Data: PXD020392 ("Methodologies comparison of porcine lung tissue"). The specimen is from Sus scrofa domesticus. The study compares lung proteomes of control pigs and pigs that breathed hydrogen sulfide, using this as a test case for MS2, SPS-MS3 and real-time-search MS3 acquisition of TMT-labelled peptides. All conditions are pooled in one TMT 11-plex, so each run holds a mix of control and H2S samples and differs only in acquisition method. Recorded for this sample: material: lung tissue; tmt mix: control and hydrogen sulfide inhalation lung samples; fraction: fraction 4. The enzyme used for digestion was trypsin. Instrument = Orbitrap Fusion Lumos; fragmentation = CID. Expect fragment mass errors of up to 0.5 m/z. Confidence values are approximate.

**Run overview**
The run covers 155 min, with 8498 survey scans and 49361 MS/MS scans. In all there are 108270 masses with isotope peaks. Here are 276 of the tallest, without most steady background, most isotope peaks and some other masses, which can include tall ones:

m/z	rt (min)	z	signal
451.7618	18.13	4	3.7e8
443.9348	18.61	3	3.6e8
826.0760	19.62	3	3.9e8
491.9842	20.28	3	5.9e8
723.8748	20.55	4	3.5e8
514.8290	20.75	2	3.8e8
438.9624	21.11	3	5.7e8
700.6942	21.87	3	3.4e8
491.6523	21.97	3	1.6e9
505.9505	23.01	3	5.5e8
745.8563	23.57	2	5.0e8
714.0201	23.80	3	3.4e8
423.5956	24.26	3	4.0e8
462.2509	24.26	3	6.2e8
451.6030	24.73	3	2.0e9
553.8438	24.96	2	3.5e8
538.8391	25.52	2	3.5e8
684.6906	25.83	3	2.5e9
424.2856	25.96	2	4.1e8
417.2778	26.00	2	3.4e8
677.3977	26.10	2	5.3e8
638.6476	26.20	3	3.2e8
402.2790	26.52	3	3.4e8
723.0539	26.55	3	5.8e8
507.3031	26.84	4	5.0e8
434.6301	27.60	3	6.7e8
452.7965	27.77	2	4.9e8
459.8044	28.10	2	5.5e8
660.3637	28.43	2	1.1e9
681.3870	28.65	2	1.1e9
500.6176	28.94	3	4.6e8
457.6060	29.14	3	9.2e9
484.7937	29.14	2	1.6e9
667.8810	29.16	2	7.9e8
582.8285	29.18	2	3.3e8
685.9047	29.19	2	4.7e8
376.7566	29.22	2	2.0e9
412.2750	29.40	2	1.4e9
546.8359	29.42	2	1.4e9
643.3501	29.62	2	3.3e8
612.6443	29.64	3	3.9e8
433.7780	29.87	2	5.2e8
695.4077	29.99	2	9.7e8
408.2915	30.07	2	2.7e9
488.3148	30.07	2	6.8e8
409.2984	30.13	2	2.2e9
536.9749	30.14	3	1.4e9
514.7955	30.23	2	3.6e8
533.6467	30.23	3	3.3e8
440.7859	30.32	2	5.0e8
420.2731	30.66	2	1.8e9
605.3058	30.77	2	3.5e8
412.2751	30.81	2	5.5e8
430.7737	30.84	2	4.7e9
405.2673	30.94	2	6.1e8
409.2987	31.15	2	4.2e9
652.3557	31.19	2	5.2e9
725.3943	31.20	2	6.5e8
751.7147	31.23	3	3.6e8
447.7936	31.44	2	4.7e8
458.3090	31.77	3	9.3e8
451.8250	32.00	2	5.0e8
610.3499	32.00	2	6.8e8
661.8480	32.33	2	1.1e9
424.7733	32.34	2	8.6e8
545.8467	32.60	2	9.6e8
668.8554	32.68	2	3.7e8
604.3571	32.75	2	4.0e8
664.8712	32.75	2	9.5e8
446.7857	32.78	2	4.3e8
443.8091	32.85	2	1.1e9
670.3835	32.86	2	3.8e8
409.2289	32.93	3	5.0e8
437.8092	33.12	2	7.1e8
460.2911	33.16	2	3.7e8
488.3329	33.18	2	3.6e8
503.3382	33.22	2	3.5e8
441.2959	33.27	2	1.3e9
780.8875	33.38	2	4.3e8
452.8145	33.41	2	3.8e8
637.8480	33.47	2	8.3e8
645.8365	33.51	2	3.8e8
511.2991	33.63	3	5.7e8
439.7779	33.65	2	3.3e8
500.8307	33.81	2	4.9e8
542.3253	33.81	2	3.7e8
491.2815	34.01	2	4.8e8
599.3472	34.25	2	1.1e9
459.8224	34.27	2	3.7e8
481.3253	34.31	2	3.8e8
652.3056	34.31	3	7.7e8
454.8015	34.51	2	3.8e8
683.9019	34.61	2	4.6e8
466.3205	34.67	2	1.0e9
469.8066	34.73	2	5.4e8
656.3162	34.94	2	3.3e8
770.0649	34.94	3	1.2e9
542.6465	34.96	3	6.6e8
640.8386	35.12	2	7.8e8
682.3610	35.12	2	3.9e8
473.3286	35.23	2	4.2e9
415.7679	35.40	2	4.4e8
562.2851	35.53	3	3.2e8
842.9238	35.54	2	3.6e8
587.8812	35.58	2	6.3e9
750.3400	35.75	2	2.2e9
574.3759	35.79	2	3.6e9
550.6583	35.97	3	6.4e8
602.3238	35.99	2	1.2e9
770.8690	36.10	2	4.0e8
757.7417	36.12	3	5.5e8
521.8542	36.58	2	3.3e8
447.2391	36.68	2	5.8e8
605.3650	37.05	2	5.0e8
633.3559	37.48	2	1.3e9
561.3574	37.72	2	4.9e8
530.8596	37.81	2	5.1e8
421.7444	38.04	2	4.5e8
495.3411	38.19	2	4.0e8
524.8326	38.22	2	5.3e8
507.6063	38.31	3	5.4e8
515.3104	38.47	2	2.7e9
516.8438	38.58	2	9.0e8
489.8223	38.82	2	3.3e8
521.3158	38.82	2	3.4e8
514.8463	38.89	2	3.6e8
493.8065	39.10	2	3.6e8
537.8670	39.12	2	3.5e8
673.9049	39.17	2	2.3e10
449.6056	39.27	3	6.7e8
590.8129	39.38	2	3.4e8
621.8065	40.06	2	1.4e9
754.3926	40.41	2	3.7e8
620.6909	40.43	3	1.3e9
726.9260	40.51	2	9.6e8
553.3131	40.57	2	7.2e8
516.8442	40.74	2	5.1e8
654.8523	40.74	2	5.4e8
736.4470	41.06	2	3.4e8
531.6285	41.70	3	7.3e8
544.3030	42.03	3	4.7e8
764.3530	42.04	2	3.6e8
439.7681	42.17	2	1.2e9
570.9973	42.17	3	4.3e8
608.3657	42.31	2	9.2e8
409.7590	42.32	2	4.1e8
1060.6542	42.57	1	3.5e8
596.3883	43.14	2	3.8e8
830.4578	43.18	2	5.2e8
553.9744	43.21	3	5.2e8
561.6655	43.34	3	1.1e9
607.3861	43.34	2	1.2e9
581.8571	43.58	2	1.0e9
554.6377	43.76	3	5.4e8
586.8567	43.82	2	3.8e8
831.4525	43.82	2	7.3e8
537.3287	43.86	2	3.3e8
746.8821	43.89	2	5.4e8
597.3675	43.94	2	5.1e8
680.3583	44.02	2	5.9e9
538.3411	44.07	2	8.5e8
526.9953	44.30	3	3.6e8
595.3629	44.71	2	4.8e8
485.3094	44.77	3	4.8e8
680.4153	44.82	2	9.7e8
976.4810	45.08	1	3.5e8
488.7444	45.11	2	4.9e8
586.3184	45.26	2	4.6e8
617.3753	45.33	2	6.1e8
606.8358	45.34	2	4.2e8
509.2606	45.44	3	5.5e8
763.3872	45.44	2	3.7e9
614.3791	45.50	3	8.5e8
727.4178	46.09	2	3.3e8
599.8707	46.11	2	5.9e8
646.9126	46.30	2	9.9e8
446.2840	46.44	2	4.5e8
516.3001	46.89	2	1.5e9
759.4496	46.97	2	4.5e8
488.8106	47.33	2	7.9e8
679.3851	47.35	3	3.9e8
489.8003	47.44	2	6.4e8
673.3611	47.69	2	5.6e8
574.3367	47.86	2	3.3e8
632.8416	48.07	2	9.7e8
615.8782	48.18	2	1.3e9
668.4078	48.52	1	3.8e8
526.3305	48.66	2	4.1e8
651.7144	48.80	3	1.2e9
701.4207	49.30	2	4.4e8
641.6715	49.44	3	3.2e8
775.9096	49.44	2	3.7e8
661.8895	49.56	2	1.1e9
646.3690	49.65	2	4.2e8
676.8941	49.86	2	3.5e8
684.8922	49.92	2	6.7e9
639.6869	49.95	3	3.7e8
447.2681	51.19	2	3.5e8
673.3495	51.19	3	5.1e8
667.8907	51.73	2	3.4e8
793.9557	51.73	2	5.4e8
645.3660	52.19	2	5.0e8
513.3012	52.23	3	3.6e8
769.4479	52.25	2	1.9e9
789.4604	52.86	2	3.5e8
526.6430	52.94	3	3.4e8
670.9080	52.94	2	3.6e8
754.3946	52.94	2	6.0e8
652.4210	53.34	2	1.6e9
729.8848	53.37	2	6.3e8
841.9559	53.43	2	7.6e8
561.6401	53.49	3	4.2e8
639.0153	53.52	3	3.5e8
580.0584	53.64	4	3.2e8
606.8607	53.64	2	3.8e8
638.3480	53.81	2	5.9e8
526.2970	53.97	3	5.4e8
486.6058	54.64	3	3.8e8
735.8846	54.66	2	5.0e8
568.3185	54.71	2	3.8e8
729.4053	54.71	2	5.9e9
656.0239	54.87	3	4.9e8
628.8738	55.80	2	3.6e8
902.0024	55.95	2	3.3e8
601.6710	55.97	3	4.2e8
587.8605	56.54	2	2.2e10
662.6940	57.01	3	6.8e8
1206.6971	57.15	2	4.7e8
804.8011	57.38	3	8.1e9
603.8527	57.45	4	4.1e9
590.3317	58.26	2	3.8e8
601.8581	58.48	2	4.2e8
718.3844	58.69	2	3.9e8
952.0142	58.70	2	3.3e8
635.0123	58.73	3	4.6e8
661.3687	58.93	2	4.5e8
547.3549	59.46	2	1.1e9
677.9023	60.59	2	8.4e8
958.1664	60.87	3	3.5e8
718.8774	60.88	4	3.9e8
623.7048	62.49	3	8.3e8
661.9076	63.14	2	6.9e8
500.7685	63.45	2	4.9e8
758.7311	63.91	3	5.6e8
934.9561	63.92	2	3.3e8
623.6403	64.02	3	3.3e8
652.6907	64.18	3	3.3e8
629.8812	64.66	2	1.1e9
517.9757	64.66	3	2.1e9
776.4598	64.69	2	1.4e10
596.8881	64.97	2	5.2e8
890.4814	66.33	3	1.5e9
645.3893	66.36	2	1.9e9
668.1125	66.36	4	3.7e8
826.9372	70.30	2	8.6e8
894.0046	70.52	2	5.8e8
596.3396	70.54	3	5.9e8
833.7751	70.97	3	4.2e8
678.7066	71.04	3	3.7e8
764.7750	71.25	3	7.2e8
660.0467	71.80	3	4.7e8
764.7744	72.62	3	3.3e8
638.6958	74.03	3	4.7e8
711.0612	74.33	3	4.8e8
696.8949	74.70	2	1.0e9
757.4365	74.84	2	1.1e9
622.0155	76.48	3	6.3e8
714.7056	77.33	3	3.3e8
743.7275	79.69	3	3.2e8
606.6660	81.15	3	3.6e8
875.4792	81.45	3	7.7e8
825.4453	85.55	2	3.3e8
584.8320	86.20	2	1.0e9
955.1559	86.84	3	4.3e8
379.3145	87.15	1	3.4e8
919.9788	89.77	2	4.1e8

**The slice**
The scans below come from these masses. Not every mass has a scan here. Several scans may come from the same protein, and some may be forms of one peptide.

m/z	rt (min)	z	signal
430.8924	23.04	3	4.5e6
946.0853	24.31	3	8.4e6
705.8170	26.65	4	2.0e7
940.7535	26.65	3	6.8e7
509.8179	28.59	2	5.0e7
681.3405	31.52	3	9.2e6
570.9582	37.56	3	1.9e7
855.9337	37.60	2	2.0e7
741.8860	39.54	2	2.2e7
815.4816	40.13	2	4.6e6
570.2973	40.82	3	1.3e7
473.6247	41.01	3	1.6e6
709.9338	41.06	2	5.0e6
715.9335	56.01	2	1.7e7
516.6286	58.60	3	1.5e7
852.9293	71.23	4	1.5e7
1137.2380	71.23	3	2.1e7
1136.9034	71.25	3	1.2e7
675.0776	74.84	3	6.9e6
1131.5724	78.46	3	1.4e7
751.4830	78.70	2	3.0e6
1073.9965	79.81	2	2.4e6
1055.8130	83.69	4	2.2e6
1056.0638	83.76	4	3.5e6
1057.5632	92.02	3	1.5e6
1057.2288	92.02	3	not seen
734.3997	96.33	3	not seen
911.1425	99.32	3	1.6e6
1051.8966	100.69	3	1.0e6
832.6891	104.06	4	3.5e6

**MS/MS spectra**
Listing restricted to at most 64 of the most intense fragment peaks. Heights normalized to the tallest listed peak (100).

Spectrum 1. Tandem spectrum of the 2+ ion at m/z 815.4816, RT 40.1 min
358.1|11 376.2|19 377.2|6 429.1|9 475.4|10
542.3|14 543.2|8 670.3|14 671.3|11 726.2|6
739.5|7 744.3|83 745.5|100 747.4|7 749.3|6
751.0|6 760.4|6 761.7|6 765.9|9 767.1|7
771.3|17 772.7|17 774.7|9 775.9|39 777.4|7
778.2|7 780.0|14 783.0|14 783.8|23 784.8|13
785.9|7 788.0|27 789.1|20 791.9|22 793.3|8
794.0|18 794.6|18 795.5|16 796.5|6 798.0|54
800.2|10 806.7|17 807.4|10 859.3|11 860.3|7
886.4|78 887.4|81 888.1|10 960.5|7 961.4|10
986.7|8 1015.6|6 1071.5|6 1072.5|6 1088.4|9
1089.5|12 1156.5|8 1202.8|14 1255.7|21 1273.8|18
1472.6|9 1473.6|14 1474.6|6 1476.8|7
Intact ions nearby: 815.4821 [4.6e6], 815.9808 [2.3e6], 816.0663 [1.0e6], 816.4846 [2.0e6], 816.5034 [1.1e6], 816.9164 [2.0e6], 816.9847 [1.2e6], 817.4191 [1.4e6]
Interpreted peaks:
ion	m/z
b1	358.1
y1	376.2
y1 iso1	377.2
b2	429.1
y2	475.4
b3	542.3
b4	670.3
y5	744.3
b5	771.3
precursor-H2O(2+)	806.7
b6	886.4
y7	960.5
y8-NH3	1071.5
y8	1088.4
y10-NH3	1255.7
Suggested sequence: (+229.16)-QALQTDPTAVK(+229.16), high
From: Myosin IXB (MYO9B, A0A8D1EK30)

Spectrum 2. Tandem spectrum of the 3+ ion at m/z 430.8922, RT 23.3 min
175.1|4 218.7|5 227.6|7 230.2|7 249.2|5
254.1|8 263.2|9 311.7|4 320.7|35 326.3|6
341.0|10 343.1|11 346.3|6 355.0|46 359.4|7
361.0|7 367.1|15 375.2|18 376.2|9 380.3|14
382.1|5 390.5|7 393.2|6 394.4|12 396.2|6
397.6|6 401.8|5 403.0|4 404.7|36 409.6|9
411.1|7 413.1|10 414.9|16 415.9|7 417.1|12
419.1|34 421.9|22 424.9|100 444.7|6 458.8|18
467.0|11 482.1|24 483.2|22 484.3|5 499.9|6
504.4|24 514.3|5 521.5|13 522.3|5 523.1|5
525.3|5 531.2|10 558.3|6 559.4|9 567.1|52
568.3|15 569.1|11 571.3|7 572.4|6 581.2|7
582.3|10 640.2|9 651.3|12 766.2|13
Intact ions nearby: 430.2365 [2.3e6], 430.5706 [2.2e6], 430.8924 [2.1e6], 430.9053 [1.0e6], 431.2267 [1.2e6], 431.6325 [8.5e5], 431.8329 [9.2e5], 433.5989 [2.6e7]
Interpreted peaks:
ion	m/z
y1	175.1
b3(2+)	263.2
b4(2+)	320.7
y5(2+)	326.3
b1	367.1
y3	375.2
b5(2+)	394.4
y7(2+)	419.1
precursor-H2O(3+)	424.9
b6(2+)	458.8
y4	504.4
b3	525.3
b4	640.2
y5	651.3
y6	766.2
Suggested sequence: (+229.16)-HSADFETVR, high
From: Actin-related protein 2 (ACTR2, A0A8D1SF70)

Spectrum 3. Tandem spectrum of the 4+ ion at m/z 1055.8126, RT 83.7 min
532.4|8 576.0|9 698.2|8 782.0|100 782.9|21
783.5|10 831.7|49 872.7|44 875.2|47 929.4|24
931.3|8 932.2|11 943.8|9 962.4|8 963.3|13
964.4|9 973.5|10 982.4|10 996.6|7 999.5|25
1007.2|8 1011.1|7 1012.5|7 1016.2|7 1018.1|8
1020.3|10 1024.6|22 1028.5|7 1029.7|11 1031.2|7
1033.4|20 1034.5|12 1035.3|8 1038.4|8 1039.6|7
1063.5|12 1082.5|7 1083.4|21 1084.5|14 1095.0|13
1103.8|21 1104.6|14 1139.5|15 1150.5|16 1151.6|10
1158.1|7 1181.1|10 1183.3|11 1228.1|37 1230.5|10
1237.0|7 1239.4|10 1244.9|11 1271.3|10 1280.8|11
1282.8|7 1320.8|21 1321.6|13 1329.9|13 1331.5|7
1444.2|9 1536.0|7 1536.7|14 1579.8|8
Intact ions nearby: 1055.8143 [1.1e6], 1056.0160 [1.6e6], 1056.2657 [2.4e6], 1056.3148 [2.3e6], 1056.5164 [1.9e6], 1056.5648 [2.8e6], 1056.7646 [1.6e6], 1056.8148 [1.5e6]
Interpreted peaks:
ion	m/z
y10(2+)	698.2
y12(2+)	782.0
y13(2+)	831.7
b16(2+)	872.7
y14(2+)	875.2
b8	962.4
b9	1033.4
b9 iso1	1034.5
y17(2+)	1039.6
y7-NH3	1082.5
y19(2+)	1103.8
y20(2+)	1139.5
b24-H2O(2+)	1228.1
y22(2+)	1239.4
b25-H2O(2+)	1271.3
b26-H2O(2+)	1320.8
b26(2+)	1329.9
Suggested sequence: (+229.16)-GDTSASITAPTEAAQIISAAGDTLSVPAPVVQHEESIK(+229.16), fairly high
From: MICOS complex subunit MIC60 (A0A481C5P1)

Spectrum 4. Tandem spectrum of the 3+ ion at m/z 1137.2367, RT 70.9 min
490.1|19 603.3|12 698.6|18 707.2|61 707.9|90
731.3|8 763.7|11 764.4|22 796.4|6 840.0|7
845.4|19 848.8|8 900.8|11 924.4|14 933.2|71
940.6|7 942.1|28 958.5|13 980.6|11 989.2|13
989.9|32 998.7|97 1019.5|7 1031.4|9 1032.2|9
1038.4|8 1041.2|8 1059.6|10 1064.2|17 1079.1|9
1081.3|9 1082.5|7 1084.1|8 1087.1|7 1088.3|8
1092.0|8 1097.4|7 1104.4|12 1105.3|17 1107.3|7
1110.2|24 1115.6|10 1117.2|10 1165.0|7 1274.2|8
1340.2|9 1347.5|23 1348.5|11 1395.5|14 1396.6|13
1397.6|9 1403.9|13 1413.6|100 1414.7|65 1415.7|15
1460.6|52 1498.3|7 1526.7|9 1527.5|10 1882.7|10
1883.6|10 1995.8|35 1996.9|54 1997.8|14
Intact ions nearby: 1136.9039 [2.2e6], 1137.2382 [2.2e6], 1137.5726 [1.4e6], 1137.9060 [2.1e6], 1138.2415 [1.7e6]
Interpreted peaks:
ion	m/z
y2	490.1
y3	603.3
y10(2+)	707.9
y4	731.3
b13-H2O(2+)	796.4
b14-H2O(2+)	840.0
y5	845.4
b14(2+)	848.8
y13(2+)	900.8
b15-H2O(2+)	933.2
y6-H2O	940.6
b15(2+)	942.1
y6	958.5
b16-H2O(2+) or b16-NH3(2+)	989.9
b16(2+)	998.7
b8	1019.5
y15(2+)	1031.4
y7	1059.6
y16(2+)	1081.3
b11	1347.5
b11 iso1	1348.5
b23(2+)	1403.9
y10	1413.6
y10 iso1	1414.7
b24(2+)	1460.6
y11	1526.7
y11 iso1	1527.5
b15	1882.7
b15 iso1	1883.6
b16	1995.8
Suggested sequence: (+229.16)-VETGTSSQNDVDM(+15.99)SWIPQETLNQINK(+229.16) at M+1, medium; or (+229.16)-VETGTSSQNDVDM(+15.99)SWIPQ(+0.98)ETLNQINK(+229.16), very low
From: Translocon-associated protein subunit alpha (A0A480J3H0)

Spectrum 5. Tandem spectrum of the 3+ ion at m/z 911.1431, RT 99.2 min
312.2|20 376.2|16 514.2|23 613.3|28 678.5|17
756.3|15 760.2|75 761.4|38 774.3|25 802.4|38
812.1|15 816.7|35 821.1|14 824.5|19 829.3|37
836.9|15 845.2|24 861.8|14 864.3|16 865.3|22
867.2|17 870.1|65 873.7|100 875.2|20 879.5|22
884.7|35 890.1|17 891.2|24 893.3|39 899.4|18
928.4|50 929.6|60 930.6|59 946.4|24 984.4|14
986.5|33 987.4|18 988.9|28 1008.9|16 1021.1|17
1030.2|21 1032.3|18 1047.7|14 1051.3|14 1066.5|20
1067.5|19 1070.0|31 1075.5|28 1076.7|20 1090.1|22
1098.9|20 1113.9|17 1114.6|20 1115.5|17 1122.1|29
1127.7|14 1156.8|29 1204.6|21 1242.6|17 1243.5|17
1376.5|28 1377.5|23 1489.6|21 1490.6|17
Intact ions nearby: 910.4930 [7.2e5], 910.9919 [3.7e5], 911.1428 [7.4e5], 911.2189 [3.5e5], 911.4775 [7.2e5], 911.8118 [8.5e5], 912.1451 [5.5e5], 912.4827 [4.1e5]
Interpreted peaks:
ion	m/z
y2	312.2
y4	514.2
y5	613.3
y11(2+)	678.5
y6	760.2
b5 or y14(2+)	829.3
b13(2+)	873.7
b6	928.4
y8	986.5
y8 iso1	987.4
b7	1075.5
b7 iso1	1076.7
y9	1114.6
y9 iso1	1115.5
b8	1204.6
y10	1242.6
b9-H2O	1243.5
b10	1376.5
b10 iso1	1377.5
b11	1489.6
b11 iso1	1490.6
Suggested sequence: (+229.16)-ILDEEVFEGDIQQLLFVSDHR, high
From: Fibrillar collagen NC1 domain-containing protein (A0A8D1RWC2)

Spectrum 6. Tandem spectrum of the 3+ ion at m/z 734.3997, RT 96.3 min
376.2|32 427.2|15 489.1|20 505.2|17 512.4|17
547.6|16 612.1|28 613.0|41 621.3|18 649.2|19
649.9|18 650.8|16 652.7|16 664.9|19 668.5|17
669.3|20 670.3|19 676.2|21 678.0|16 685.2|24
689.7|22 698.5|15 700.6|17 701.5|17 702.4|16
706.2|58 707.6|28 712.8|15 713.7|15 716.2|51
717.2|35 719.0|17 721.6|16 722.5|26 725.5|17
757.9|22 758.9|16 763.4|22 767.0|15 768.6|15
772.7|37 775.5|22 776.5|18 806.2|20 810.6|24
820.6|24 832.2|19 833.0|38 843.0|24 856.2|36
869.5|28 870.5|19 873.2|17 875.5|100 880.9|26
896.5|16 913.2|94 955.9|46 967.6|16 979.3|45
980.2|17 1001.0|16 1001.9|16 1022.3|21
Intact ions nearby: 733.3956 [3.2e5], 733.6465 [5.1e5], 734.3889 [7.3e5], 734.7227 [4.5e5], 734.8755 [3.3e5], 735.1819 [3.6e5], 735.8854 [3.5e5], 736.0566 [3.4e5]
Interpreted peaks: none
Suggested sequence: no reliable match

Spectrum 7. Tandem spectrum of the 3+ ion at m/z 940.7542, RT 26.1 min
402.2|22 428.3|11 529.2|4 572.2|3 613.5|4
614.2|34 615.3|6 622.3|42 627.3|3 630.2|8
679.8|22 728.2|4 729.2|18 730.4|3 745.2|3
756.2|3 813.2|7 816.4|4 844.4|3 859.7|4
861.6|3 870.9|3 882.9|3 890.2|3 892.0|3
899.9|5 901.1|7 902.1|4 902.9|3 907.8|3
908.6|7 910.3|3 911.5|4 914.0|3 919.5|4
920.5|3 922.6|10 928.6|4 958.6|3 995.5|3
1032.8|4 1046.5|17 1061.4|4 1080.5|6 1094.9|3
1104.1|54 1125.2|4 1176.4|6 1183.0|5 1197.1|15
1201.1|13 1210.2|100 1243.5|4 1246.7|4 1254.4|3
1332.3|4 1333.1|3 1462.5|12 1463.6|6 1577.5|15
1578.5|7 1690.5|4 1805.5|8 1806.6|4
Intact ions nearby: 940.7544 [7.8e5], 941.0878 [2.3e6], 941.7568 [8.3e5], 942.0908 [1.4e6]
Interpreted peaks:
ion	m/z
b2	402.2
y4	428.3
y10(2+)	529.2
b4	572.2
y6	614.2
y6 iso1	615.3
y12(2+)	622.3
y13(2+)	679.8
y7	729.2
b6	756.2
y8	844.4
y17(2+)	870.9
y9	901.1
y9 iso1	902.1
b8	910.3
y21(2+)	1032.8
b20(2+)	1046.5
b10	1080.5
b21(2+)	1104.1
y23(2+)	1125.2
b23(2+)	1197.1
y25-H2O(2+)	1201.1
y25(2+)	1210.2
y12	1243.5
b14	1462.5
b14 iso1	1463.6
b15	1577.5
b15 iso1	1578.5
Suggested sequence: (+229.16)-GDP(+15.99)GPSGPP(+15.99)GPP(+15.99)GDDGERGDDGEVGPR, medium; or (+229.16)-GDP(+15.99)GPSGPP(+15.99)GP(+15.99)PGDDGERGDDGEVGPR, very low
Positional isomers that this scan does not fully resolve.
From: Fibrillar collagen NC1 domain-containing protein (A0A8D1RWC2), if the peptide is right

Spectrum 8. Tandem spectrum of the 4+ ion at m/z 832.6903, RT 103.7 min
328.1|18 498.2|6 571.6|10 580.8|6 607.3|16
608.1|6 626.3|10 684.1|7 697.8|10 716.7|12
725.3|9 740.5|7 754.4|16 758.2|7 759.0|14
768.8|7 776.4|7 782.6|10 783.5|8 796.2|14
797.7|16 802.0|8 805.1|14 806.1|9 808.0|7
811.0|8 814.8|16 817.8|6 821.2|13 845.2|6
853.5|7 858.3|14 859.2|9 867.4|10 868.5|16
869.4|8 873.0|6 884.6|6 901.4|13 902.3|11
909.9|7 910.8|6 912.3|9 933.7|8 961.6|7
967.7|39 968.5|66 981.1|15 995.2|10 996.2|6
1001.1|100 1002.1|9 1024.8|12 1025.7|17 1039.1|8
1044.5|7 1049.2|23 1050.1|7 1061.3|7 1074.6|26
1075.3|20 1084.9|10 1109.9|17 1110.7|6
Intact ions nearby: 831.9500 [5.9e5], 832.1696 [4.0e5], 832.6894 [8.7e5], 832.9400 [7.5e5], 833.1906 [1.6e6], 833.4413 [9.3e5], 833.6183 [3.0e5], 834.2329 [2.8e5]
Interpreted peaks:
ion	m/z
y3	328.1
y5	498.2
y6	626.3
y7	725.3
y8 or y16(2+)	796.2
b6	858.3
b6 iso1	859.2
y9	867.4
y19(2+)	967.7
b16(2+)	968.5
b17(2+)	1024.8
y20(2+)	1049.2
b18(2+)	1074.6
y21(2+)	1084.9
b19(2+)	1109.9
Suggested sequence: (+229.16)-SLEDALSQSAYITQQAIVAQNAAVQAVTAH, fairly high
From: MICOS complex subunit MIC60 (A0A481C5P1)

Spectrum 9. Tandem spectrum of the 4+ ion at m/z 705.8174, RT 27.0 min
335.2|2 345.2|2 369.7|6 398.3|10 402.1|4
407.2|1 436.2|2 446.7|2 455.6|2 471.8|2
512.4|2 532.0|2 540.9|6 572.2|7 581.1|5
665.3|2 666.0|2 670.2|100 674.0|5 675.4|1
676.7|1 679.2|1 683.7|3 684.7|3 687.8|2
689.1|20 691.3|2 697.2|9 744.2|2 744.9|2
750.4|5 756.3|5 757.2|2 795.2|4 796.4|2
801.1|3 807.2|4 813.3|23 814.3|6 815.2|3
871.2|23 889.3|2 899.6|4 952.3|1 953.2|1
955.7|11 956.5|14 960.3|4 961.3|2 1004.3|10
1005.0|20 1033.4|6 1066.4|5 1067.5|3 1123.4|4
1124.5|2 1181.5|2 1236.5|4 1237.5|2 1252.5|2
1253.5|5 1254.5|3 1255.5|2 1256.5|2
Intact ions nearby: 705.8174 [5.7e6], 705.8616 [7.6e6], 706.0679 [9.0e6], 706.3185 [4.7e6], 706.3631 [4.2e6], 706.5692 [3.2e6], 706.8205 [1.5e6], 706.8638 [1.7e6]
Interpreted peaks:
ion	m/z
y3	345.2
b2	402.1
b4	572.2
y20(3+)	670.2
y13(2+)	687.8
y21(3+)	689.1
b6	756.3
b6 iso1	757.2
b7-H2O	795.2
b7-H2O iso1	796.4
b7	813.3
b7 iso1	814.3
y17(2+)	871.2
y18(2+)	899.6
y19(2+)	955.7
y20(2+)	1004.3
b12-H2O	1256.5
Suggested sequence: (+229.16)-GDP(+15.99)GPSGPP(+15.99)GPPGDDGERGDDGEVGP(+15.99)R, very low; or (+229.16)-GDP(+15.99)GPSGPP(+15.99)GPP(+15.99)GDDGERGDDGEVGPR, very low
Positional isomers that this scan does not fully resolve.
From: Fibrillar collagen NC1 domain-containing protein (A0A8D1RWC2), if the peptide is right

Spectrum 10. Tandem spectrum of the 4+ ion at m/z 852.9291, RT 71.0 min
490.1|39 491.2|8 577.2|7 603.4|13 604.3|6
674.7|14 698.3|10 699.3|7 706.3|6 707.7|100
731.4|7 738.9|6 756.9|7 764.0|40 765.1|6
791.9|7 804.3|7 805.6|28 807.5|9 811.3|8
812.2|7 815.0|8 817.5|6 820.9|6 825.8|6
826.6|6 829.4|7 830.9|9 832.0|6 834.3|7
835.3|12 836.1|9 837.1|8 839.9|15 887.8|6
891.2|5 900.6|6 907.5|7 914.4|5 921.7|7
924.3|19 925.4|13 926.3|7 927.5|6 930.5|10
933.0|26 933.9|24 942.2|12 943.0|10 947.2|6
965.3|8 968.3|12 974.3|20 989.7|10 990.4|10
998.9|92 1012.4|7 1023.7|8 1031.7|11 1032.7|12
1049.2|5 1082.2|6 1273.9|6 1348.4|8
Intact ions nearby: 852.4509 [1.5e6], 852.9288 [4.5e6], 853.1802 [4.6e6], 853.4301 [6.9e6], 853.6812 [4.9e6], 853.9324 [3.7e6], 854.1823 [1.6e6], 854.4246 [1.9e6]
Interpreted peaks:
ion	m/z
y2	490.1
y2 iso1	491.2
y3	603.4
y3 iso1	604.3
y10(2+)	707.7
y4	731.4
y11(2+)	764.0
b13(2+)	805.6
b14-H2O(2+)	839.9
y13(2+)	900.6
b15-H2O(2+)	933.0
b15(2+)	942.2
y14(2+)	974.3
b16-H2O(2+)	989.7
b16(2+)	998.9
y15(2+)	1031.7
Suggested sequence: (+229.16)-VETGTSSQNDVDM(+15.99)SWIPQETLNQINK(+229.16), fairly high
From: Translocon-associated protein subunit alpha (A0A480J3H0)

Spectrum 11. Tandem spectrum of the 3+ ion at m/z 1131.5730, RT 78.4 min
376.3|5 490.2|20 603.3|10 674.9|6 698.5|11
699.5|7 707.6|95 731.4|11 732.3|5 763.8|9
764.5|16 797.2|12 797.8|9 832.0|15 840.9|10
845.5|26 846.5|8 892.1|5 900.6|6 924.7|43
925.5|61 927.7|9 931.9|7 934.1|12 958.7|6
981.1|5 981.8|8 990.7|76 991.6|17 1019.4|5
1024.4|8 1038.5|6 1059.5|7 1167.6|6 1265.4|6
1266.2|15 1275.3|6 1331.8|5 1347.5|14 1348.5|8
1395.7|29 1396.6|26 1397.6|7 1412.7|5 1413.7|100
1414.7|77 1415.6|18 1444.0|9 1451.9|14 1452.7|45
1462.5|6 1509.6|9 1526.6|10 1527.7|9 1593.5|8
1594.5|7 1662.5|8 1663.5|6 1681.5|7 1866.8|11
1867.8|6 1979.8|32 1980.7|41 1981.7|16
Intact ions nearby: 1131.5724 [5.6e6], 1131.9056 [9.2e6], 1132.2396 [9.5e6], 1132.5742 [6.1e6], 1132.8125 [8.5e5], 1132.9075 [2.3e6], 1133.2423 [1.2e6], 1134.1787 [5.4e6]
Against scan 10, this peptide measures about 15.99 Da lighter. Shared peaks include that scan's y2, y3, y4, y10(2+), y11(2+) and y13(2+). Moved by the same mass, divided by the ion's charge: scan 10's b13(2+) to 797.2, b15(2+) to 934.1, b16(2+) to 990.7.
Interpreted peaks:
ion	m/z
y1	376.3
y2	490.2
y3	603.3
y10(2+)	707.6
y4	731.4
y4 iso1	732.3
y11(2+)	763.8
b13(2+)	797.2
b14-H2O(2+)	832.0
b14(2+)	840.9
y5	845.5
y5 iso1	846.5
y13(2+)	900.6
b15-H2O(2+)	924.7
b15(2+)	934.1
y6	958.7
b16-H2O(2+) or b16-NH3(2+)	981.8
b16(2+)	990.7
b8	1019.4
y7	1059.5
b19(2+)	1167.6
b22(2+)	1331.8
b11	1347.5
b11 iso1	1348.5
b23(2+) or y10-H2O	1395.7
y10	1413.7
y10 iso1	1414.7
b24(2+)	1451.9
b12	1462.5
b25(2+)	1509.6
b13	1593.5
b13 iso1	1594.5
b15	1866.8
b15 iso1	1867.8
b16	1979.8
b16 iso1	1980.7
Suggested sequence: (+229.16)-VETGTSSQNDVDMSWIPQETLNQINK(+229.16), high
From: Translocon-associated protein subunit alpha (A0A480J3H0)

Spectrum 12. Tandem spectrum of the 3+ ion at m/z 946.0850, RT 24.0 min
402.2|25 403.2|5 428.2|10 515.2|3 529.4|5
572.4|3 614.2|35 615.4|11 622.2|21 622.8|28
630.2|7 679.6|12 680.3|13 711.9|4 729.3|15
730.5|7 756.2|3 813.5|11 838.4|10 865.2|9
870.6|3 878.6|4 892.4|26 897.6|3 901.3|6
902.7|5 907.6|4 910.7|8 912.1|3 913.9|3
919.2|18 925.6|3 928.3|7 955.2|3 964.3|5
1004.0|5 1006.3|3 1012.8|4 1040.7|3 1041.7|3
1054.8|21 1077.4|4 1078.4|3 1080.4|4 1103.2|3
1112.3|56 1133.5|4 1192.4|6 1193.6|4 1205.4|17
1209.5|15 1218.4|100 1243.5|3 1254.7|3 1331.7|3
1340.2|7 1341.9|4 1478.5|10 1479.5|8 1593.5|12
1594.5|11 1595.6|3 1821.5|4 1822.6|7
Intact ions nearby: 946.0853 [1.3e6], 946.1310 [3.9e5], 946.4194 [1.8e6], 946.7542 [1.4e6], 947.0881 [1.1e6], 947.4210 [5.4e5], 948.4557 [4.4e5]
Interpreted peaks:
ion	m/z
b2	402.2
b2 iso1	403.2
y4	428.2
b3	515.2
y10(2+)	529.4
b4	572.4
y6	614.2
y12(2+)	622.2
y13(2+)	679.6
y7	729.3
y7 iso1	730.5
b6	756.2
b7 or y16-H2O(2+)	813.5
b8-H2O	892.4
y9	901.3
y18(2+)	907.6
b20(2+)	1054.8
b10	1080.4
b21(2+)	1112.3
b23(2+)	1205.4
y25-NH3(2+) or y25-H2O(2+)	1209.5
y25(2+)	1218.4
y12	1243.5
b24(2+)	1254.7
b26(2+)	1331.7
b14	1478.5
b14 iso1	1479.5
b15	1593.5
b15 iso1	1594.5
Suggested sequence: (+229.16)-GDP(+15.99)GPSGPP(+15.99)GP(+15.99)P(+15.99)GDDGERGDDGEVGPR, medium
From: Fibrillar collagen NC1 domain-containing protein (A0A8D1RWC2), if the peptide is right

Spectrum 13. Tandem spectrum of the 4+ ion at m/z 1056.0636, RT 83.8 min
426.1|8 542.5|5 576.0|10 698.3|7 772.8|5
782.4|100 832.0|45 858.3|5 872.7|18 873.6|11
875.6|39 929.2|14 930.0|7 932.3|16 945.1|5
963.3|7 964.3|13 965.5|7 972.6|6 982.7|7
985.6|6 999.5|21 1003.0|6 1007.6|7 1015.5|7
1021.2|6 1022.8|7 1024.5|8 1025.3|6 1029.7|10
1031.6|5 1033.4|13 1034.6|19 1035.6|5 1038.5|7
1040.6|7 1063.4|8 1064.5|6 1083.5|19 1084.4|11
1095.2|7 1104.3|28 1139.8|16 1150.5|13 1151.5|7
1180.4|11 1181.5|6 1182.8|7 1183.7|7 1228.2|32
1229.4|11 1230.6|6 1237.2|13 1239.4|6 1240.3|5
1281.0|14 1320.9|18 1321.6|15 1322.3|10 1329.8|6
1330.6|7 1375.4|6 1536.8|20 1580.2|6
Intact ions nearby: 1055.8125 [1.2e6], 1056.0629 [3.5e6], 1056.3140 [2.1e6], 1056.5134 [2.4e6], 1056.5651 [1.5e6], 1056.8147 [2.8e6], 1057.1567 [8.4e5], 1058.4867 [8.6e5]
Compared with scan 3, this peptide measures about 1.00 Da heavier. Shared peaks include that scan's b9, b16(2+), b26(2+), y12(2+), y13(2+), y14(2+) and y20(2+).
Interpreted peaks:
ion	m/z
y12(2+)	782.4
y13(2+)	832.0
b16(2+)	872.7
y14(2+)	875.6
b17(2+)	929.2
y15(2+)	932.3
y16(2+)	982.7
b9-H2O	1015.5
b9	1033.4
b20-H2O(2+)	1034.6
y7-NH3	1083.5
y7-NH3 iso1	1084.4
y19-H2O(2+)	1095.2
y19(2+)	1104.3
y20(2+)	1139.8
b23(2+)	1180.4
b26-H2O(2+)	1320.9
b26(2+)	1329.8
Suggested sequence: (+229.16)-GDTSASITAPTEAAQIISAAGDTLSVPAPVVQ(+0.98)HEESIK(+229.16), medium
From: MICOS complex subunit MIC60 (A0A481C5P1), if the peptide is right

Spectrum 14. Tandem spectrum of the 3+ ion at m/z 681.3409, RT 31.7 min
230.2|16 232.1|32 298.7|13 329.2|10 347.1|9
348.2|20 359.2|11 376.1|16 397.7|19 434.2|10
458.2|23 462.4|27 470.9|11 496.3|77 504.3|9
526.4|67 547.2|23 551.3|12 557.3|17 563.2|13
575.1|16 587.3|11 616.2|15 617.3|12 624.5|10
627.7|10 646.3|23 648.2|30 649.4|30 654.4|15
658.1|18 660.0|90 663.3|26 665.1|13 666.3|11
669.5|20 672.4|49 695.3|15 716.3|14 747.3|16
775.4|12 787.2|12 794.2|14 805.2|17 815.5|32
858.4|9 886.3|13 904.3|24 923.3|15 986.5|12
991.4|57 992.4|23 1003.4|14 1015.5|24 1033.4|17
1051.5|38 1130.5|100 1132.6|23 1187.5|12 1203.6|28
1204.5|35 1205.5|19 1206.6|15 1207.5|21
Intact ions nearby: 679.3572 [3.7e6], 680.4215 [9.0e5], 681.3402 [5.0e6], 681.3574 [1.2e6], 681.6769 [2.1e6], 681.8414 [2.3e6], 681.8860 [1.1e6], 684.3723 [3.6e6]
Interpreted peaks:
ion	m/z
b3(2+)	298.7
y3-H2O	329.2
y3	347.1
b4(2+)	348.2
b5(2+)	397.7
y4	434.2
b6(2+)	462.4
y9(2+)	496.3
b7(2+)	526.4
y5	563.2
b8(2+)	575.1
b9(2+)	648.2
b4	695.3
y7	747.3
b12(2+)	805.2
b6	923.3
y9	991.4
y9 iso1	992.4
b7-H2O	1033.4
b7	1051.5
Suggested sequence: (+229.16)-NHDVVEQPM(+15.99)ALESTAR, high
From: Arylsulfatase D (LOC100624032, A0A8D1KZ70)

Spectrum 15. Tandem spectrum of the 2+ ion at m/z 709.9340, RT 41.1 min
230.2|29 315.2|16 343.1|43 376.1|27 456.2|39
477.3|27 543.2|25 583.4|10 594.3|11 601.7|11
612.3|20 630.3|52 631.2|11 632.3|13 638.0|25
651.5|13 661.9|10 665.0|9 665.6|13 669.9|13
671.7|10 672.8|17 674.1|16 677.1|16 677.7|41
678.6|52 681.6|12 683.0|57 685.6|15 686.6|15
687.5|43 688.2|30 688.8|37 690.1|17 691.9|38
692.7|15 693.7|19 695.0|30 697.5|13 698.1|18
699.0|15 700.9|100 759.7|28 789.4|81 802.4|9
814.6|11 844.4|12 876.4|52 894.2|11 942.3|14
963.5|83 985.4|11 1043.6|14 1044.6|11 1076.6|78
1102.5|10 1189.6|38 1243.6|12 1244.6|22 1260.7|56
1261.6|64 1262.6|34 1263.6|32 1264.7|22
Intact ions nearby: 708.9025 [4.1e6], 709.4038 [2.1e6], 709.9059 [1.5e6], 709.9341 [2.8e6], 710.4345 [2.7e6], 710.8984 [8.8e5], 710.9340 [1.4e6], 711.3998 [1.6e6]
Interpreted peaks:
ion	m/z
a1	315.2
b1	343.1
y1	376.1
b2	456.2
y2	477.3
b3	543.2
b4-H2O	612.3
b4	630.3
b4 iso1	631.2
precursor-H2O(2+)	700.9
y5	789.4
y6	876.4
b7	942.3
y7	963.5
b8	1043.6
b8 iso1	1044.6
y8	1076.6
Suggested sequence: (+229.16)-LLSSPSQTK(+229.16), high
From: Myosin IXB (MYO9B, A0A8D1EK30)

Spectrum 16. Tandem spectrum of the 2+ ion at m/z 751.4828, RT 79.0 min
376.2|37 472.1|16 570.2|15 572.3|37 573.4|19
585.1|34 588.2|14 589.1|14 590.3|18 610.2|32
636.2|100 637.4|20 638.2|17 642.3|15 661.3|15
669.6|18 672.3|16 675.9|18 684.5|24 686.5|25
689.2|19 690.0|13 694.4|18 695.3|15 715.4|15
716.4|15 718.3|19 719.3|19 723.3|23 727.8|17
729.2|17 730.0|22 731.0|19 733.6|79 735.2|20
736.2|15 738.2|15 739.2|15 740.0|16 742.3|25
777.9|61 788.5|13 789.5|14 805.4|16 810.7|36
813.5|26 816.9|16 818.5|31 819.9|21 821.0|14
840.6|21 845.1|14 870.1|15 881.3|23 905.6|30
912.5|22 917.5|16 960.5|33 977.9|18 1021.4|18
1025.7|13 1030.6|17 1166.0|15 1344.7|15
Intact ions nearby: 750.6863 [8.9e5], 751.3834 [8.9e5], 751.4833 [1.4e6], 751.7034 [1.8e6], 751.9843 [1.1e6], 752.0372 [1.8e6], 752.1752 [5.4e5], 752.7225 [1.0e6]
Interpreted peaks:
ion	m/z
y1	376.2
b2	472.1
y8(2+)	572.3
y3	590.3
b4	684.5
precursor-H2O(2+)	742.3
b5	813.5
y5	818.5
b6	912.5
y6	917.5
b7	1025.7
y7	1030.6
Suggested sequence: (+229.16)-EILVEVLTK(+229.16), high
From: Myosin IXB (MYO9B, A0A8D1EK30)

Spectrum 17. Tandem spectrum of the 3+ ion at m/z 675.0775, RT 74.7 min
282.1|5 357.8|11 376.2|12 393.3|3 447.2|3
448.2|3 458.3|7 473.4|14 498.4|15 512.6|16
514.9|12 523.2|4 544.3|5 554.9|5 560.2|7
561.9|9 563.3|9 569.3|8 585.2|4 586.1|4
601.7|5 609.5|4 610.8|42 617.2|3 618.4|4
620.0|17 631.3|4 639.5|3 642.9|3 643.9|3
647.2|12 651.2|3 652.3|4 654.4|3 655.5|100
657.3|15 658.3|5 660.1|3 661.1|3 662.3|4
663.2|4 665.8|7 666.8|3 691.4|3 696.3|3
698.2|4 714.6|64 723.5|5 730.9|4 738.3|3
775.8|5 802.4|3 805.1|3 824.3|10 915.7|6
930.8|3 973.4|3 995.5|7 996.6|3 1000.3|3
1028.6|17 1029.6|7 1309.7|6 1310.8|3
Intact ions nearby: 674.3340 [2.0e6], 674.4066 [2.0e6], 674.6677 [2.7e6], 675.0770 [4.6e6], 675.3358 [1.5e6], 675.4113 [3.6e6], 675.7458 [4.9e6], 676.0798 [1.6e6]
Interpreted peaks:
ion	m/z
y5(2+)	357.8
y1	376.2
y2	473.4
y8(2+)	498.4
b8(2+)	514.9
y3	560.2
b9(2+)	563.3
y4	617.2
b10(2+)	620.0
b11(2+)	655.5
y5-H2O	696.3
y5	714.6
b6	802.4
b15(2+)	824.3
b7	915.7
y8	995.5
y8 iso1	996.6
b8	1028.6
b8 iso1	1029.6
b11	1309.7
b11 iso1	1310.8
Suggested sequence: (+229.16)-SIDGSIILPLAPGSPK(+229.16), high
From: Endoplasmic reticulum transmembrane helix translocase (A0A8D1D0B3)

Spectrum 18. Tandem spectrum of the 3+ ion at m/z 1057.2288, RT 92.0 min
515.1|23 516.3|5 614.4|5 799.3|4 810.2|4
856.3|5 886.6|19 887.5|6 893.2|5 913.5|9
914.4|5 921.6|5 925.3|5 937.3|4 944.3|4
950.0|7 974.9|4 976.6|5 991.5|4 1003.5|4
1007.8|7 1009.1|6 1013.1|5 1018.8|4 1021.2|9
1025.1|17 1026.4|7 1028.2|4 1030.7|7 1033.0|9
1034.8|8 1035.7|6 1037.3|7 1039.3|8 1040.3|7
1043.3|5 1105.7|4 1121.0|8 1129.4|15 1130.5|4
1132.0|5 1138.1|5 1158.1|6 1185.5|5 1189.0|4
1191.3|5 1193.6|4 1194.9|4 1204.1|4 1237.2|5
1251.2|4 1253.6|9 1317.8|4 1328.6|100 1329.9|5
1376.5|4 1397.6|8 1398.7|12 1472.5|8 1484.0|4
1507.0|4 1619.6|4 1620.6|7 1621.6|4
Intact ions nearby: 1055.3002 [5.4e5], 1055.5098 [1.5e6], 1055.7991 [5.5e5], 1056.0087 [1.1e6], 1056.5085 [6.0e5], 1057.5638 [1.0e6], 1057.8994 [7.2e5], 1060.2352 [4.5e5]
Interpreted peaks:
ion	m/z
y4	515.1
y4 iso1	516.3
y5	614.4
y7	799.3
y8	856.3
y9	913.5
y9 iso1	914.4
y10	1026.4
b18(2+)	1129.4
y12	1253.6
b23(2+)	1328.6
Suggested sequence: (+229.16)-VIQEPTSLM(+15.99)DIFPTVVQLGGGQVPQDR, fairly high
From: Arylsulfatase D (LOC100624032, A0A8D1KZ70)

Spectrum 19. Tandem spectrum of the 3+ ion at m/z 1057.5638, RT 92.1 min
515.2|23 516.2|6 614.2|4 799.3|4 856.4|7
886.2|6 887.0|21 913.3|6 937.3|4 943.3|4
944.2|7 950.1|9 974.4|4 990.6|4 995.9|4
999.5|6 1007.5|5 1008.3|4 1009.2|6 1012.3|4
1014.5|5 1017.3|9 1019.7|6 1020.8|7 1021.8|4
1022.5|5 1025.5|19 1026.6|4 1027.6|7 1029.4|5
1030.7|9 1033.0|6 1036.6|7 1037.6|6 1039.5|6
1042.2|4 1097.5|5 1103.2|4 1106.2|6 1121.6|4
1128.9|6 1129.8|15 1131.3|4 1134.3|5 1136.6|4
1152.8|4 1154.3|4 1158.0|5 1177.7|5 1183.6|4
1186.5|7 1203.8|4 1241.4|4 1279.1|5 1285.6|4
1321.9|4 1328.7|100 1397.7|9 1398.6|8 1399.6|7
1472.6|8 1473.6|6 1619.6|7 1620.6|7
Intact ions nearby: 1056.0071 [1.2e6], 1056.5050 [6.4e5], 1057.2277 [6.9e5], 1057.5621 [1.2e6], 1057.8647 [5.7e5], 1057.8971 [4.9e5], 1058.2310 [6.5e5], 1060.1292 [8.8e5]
Interpreted peaks:
ion	m/z
y4	515.2
y4 iso1	516.2
y5	614.2
y7	799.3
y8	856.4
y9	913.3
b15-H2O(2+)	950.1
b8	1097.5
b23(2+)	1328.7
b11	1472.6
b11 iso1	1473.6
Suggested sequence: (+229.16)-VIQEPTSLM(+15.99)DIFPTVVQLGGGQVPQDR at M+1, medium; or (+229.16)-VIQEP(+15.99)TSLMDIFPTVVQLGGGQVPQDR at M+1, very low
Positional isomers that this scan does not fully resolve.
From: Arylsulfatase D (LOC100624032, A0A8D1KZ70)

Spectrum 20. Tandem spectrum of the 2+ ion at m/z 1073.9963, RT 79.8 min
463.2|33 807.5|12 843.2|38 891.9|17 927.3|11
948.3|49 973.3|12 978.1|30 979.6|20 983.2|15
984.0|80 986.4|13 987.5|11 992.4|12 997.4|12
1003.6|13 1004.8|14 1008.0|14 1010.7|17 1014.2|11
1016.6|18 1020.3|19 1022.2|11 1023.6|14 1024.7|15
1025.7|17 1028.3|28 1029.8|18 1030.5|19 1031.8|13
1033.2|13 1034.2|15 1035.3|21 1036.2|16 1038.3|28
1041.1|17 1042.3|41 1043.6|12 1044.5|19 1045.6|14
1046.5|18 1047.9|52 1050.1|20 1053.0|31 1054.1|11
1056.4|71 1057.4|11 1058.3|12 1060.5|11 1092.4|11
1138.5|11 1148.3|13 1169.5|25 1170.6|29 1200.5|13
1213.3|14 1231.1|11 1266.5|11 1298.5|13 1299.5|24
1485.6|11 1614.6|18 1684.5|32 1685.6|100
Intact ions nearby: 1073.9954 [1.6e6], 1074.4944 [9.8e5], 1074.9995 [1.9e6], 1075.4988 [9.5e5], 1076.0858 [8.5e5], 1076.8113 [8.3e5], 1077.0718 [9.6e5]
Interpreted peaks:
ion	m/z
y4	463.2
a7	1028.3
b7	1056.4
b7 iso1	1057.4
b8	1169.5
b9	1298.5
Suggested sequence: (+229.16)-DYC(+57.02)GSMIIEGEEAPIAY, medium
From: Amine oxidase [flavin-containing] B (MAOB, Q6PLK3), if the peptide is right

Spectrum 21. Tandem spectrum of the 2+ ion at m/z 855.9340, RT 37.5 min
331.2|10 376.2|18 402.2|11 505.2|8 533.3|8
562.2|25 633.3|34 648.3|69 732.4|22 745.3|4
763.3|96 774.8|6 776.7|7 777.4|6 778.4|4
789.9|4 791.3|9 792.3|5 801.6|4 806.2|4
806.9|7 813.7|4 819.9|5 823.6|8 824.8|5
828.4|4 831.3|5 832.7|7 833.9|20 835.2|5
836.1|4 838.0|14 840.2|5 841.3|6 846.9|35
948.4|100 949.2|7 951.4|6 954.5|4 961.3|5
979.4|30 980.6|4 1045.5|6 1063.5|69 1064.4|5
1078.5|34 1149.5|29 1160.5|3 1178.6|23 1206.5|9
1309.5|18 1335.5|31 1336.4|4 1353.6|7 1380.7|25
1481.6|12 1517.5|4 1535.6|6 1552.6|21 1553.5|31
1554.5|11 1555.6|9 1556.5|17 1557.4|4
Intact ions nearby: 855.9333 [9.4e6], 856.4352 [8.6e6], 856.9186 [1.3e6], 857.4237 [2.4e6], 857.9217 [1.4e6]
Interpreted peaks:
ion	m/z
b1	331.2
y1	376.2
b2	402.2
y2 or a3	505.2
b3	533.3
y3	562.2
y4	633.3
b4	648.3
y5	732.4
b5-H2O	745.3
b5	763.3
precursor-H2O(2+)	846.9
y7	948.4
y7 iso1	949.2
a7	951.4
b7-H2O	961.3
b7	979.4
y8-H2O	1045.5
y8	1063.5
y8 iso1	1064.4
b8	1078.5
b9	1149.5
y9-H2O	1160.5
y9	1178.6
b10	1206.5
y10	1309.5
b11	1335.5
b11 iso1	1336.4
y11	1380.7
Suggested sequence: (+229.16)-TAMDDSEVAGEK(+229.16), high
From: MICOS complex subunit MIC60 (A0A481C5P1)

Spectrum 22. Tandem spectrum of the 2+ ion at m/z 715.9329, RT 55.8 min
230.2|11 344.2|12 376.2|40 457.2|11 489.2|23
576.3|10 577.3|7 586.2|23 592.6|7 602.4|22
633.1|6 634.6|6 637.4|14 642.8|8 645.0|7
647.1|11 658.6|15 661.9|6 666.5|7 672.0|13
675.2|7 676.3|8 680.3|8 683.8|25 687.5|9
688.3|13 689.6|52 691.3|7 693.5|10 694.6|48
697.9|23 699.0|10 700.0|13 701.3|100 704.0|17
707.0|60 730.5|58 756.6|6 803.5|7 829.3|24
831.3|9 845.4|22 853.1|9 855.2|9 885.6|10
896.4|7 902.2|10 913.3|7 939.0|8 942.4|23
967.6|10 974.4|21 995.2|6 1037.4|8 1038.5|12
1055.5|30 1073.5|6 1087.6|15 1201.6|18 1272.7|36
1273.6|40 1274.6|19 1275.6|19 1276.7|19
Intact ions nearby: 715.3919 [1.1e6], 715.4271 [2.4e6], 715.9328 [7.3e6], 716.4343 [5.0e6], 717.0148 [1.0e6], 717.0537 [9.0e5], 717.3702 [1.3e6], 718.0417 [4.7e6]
Interpreted peaks:
ion	m/z
b1	344.2
y1	376.2
b2	457.2
y2	489.2
b3	586.2
y3	602.4
b4	701.3
precursor-H2O(2+)	707.0
y4	730.5
b5	829.3
y5	845.4
b6	942.4
y6	974.4
b7-H2O	1037.4
b7-NH3	1038.5
b7	1055.5
y7	1087.6
Suggested sequence: (+229.16)-NLEDQLLK(+229.16), high
From: Raftlin, lipid raft linker 1 (RFTN1, A0A8D1Y2K5)

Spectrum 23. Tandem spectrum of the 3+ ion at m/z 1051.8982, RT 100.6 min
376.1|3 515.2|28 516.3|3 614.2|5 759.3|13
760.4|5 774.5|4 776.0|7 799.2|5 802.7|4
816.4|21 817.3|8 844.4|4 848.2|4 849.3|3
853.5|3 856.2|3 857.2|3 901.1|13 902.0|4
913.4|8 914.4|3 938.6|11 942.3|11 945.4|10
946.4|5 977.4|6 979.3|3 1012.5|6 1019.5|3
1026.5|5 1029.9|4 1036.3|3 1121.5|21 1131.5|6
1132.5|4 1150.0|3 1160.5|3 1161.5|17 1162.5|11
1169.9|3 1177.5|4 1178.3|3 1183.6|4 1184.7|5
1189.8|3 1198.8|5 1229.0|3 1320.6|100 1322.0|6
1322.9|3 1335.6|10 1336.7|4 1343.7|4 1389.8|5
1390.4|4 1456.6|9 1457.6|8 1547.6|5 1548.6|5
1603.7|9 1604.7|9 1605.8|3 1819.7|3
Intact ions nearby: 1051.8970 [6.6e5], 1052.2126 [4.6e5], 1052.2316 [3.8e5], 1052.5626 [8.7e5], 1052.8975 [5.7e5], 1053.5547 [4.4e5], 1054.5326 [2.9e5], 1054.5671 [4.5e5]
Compared with scan 18, this peptide measures about 15.99 Da lighter. The peaks in common include that scan's y4, y5, y7, y8, y9 and y10. Moved by the same mass, divided by the ion's charge: that scan's b18(2+) to 1121.5, b23(2+) to 1320.6.
Interpreted peaks:
ion	m/z
y4	515.2
y4 iso1	516.3
y5	614.2
y15(2+)	776.0
y7	799.2
y8	856.2
y9	913.4
y9 iso1	914.4
b15-H2O(2+) or b15-NH3(2+)	942.3
y10	1026.5
b18(2+)	1121.5
b23(2+)	1320.6
y13-NH3	1335.6
y13-NH3 iso1	1336.7
b10	1343.7
b11	1456.6
b11 iso1	1457.6
b12	1603.7
b12 iso1	1604.7
Suggested sequence: (+229.16)-VIQEPTSLMDIFPTVVQLGGGQVPQDR, fairly high
From: Arylsulfatase D (LOC100624032, A0A8D1KZ70)

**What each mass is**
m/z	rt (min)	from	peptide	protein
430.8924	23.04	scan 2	(+229.16)-HSADFETVR	ACTR2
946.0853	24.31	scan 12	(+229.16)-GDP(+15.99)GPSGPP(+15.99)GP(+15.99)P(+15.99)GDDGERGDDGEVGPR (uncertain)	Fibrillar collagen NC1 domain-containing protein (A0A8D1RWC2), if the peptide is right
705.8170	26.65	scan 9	(+229.16)-GDP(+15.99)GPSGPP(+15.99)GPPGDDGERGDDGEVGP(+15.99)R (only a guess)	Fibrillar collagen NC1 domain-containing protein (A0A8D1RWC2), if the peptide is right
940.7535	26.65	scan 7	(+229.16)-GDP(+15.99)GPSGPP(+15.99)GPP(+15.99)GDDGERGDDGEVGPR (uncertain)	Fibrillar collagen NC1 domain-containing protein (A0A8D1RWC2), if the peptide is right
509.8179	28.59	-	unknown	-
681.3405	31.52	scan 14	(+229.16)-NHDVVEQPM(+15.99)ALESTAR	Arylsulfatase D (A0A8D1KZ70)
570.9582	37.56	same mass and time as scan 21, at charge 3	(+229.16)-TAMDDSEVAGEK(+229.16)	MICOS complex subunit MIC60 (A0A481C5P1)
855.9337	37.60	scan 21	(+229.16)-TAMDDSEVAGEK(+229.16)	MICOS complex subunit MIC60 (A0A481C5P1)
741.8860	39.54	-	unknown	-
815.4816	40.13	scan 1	(+229.16)-QALQTDPTAVK(+229.16)	MYO9B
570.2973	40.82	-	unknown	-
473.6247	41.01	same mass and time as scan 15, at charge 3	(+229.16)-LLSSPSQTK(+229.16)	MYO9B
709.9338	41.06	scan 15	(+229.16)-LLSSPSQTK(+229.16)	MYO9B
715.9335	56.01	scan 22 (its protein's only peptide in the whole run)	(+229.16)-NLEDQLLK(+229.16)	RFTN1 (rests on one peptide)
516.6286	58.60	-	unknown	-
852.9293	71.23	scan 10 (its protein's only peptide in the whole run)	(+229.16)-VETGTSSQNDVDM(+15.99)SWIPQETLNQINK(+229.16)	Translocon-associated protein subunit alpha (A0A480J3H0) (rests on one peptide)
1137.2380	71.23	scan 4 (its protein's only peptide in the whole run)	(+229.16)-VETGTSSQNDVDM(+15.99)SWIPQETLNQINK(+229.16) at M+1 (modification uncertain)	Translocon-associated protein subunit alpha (A0A480J3H0) (rests on one peptide)
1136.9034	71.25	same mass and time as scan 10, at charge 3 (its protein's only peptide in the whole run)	(+229.16)-VETGTSSQNDVDM(+15.99)SWIPQETLNQINK(+229.16)	Translocon-associated protein subunit alpha (A0A480J3H0) (rests on one peptide)
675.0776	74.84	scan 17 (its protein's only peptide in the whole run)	(+229.16)-SIDGSIILPLAPGSPK(+229.16)	Endoplasmic reticulum transmembrane helix translocase (A0A8D1D0B3) (rests on one peptide)
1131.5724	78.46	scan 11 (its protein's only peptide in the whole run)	(+229.16)-VETGTSSQNDVDMSWIPQETLNQINK(+229.16)	Translocon-associated protein subunit alpha (A0A480J3H0) (rests on one peptide)
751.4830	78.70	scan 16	(+229.16)-EILVEVLTK(+229.16)	MYO9B
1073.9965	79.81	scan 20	(+229.16)-DYC(+57.02)GSMIIEGEEAPIAY (uncertain)	MAOB, if the peptide is right
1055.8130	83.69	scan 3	(+229.16)-GDTSASITAPTEAAQIISAAGDTLSVPAPVVQHEESIK(+229.16)	MICOS complex subunit MIC60 (A0A481C5P1)
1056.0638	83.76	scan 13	(+229.16)-GDTSASITAPTEAAQIISAAGDTLSVPAPVVQ(+0.98)HEESIK(+229.16) (uncertain)	MICOS complex subunit MIC60 (A0A481C5P1), if the peptide is right
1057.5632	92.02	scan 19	(+229.16)-VIQEPTSLM(+15.99)DIFPTVVQLGGGQVPQDR at M+1 (site uncertain)	Arylsulfatase D (A0A8D1KZ70)
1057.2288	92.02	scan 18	(+229.16)-VIQEPTSLM(+15.99)DIFPTVVQLGGGQVPQDR	Arylsulfatase D (A0A8D1KZ70)
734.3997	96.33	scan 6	unknown	-
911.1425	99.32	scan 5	(+229.16)-ILDEEVFEGDIQQLLFVSDHR	Fibrillar collagen NC1 domain-containing protein (A0A8D1RWC2)
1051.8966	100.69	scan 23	(+229.16)-VIQEPTSLMDIFPTVVQLGGGQVPQDR	Arylsulfatase D (A0A8D1KZ70)
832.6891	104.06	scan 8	(+229.16)-SLEDALSQSAYITQQAIVAQNAAVQAVTAH	MICOS complex subunit MIC60 (A0A481C5P1)

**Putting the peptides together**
- Scans 1, 15 and 16: 3 peptides of Myosin IXB (MYO9B, A0A8D1EK30). These scans cover residues 451-459, 1357-1365 and 1743-1753 of its 2217 residues.
- Scans 3, 8 and 21: 3 peptides of MICOS complex subunit MIC60 (A0A481C5P1). These scans cover residues 133-170, 223-252 and 258-269 of its 758 residues. Scan 13 may belong here too.
- Scans 14, 18, 19 and 23: 2 peptides of Arylsulfatase D (LOC100624032, A0A8D1KZ70). These scans cover residues 265-280 and 411-437 of its 598 residues.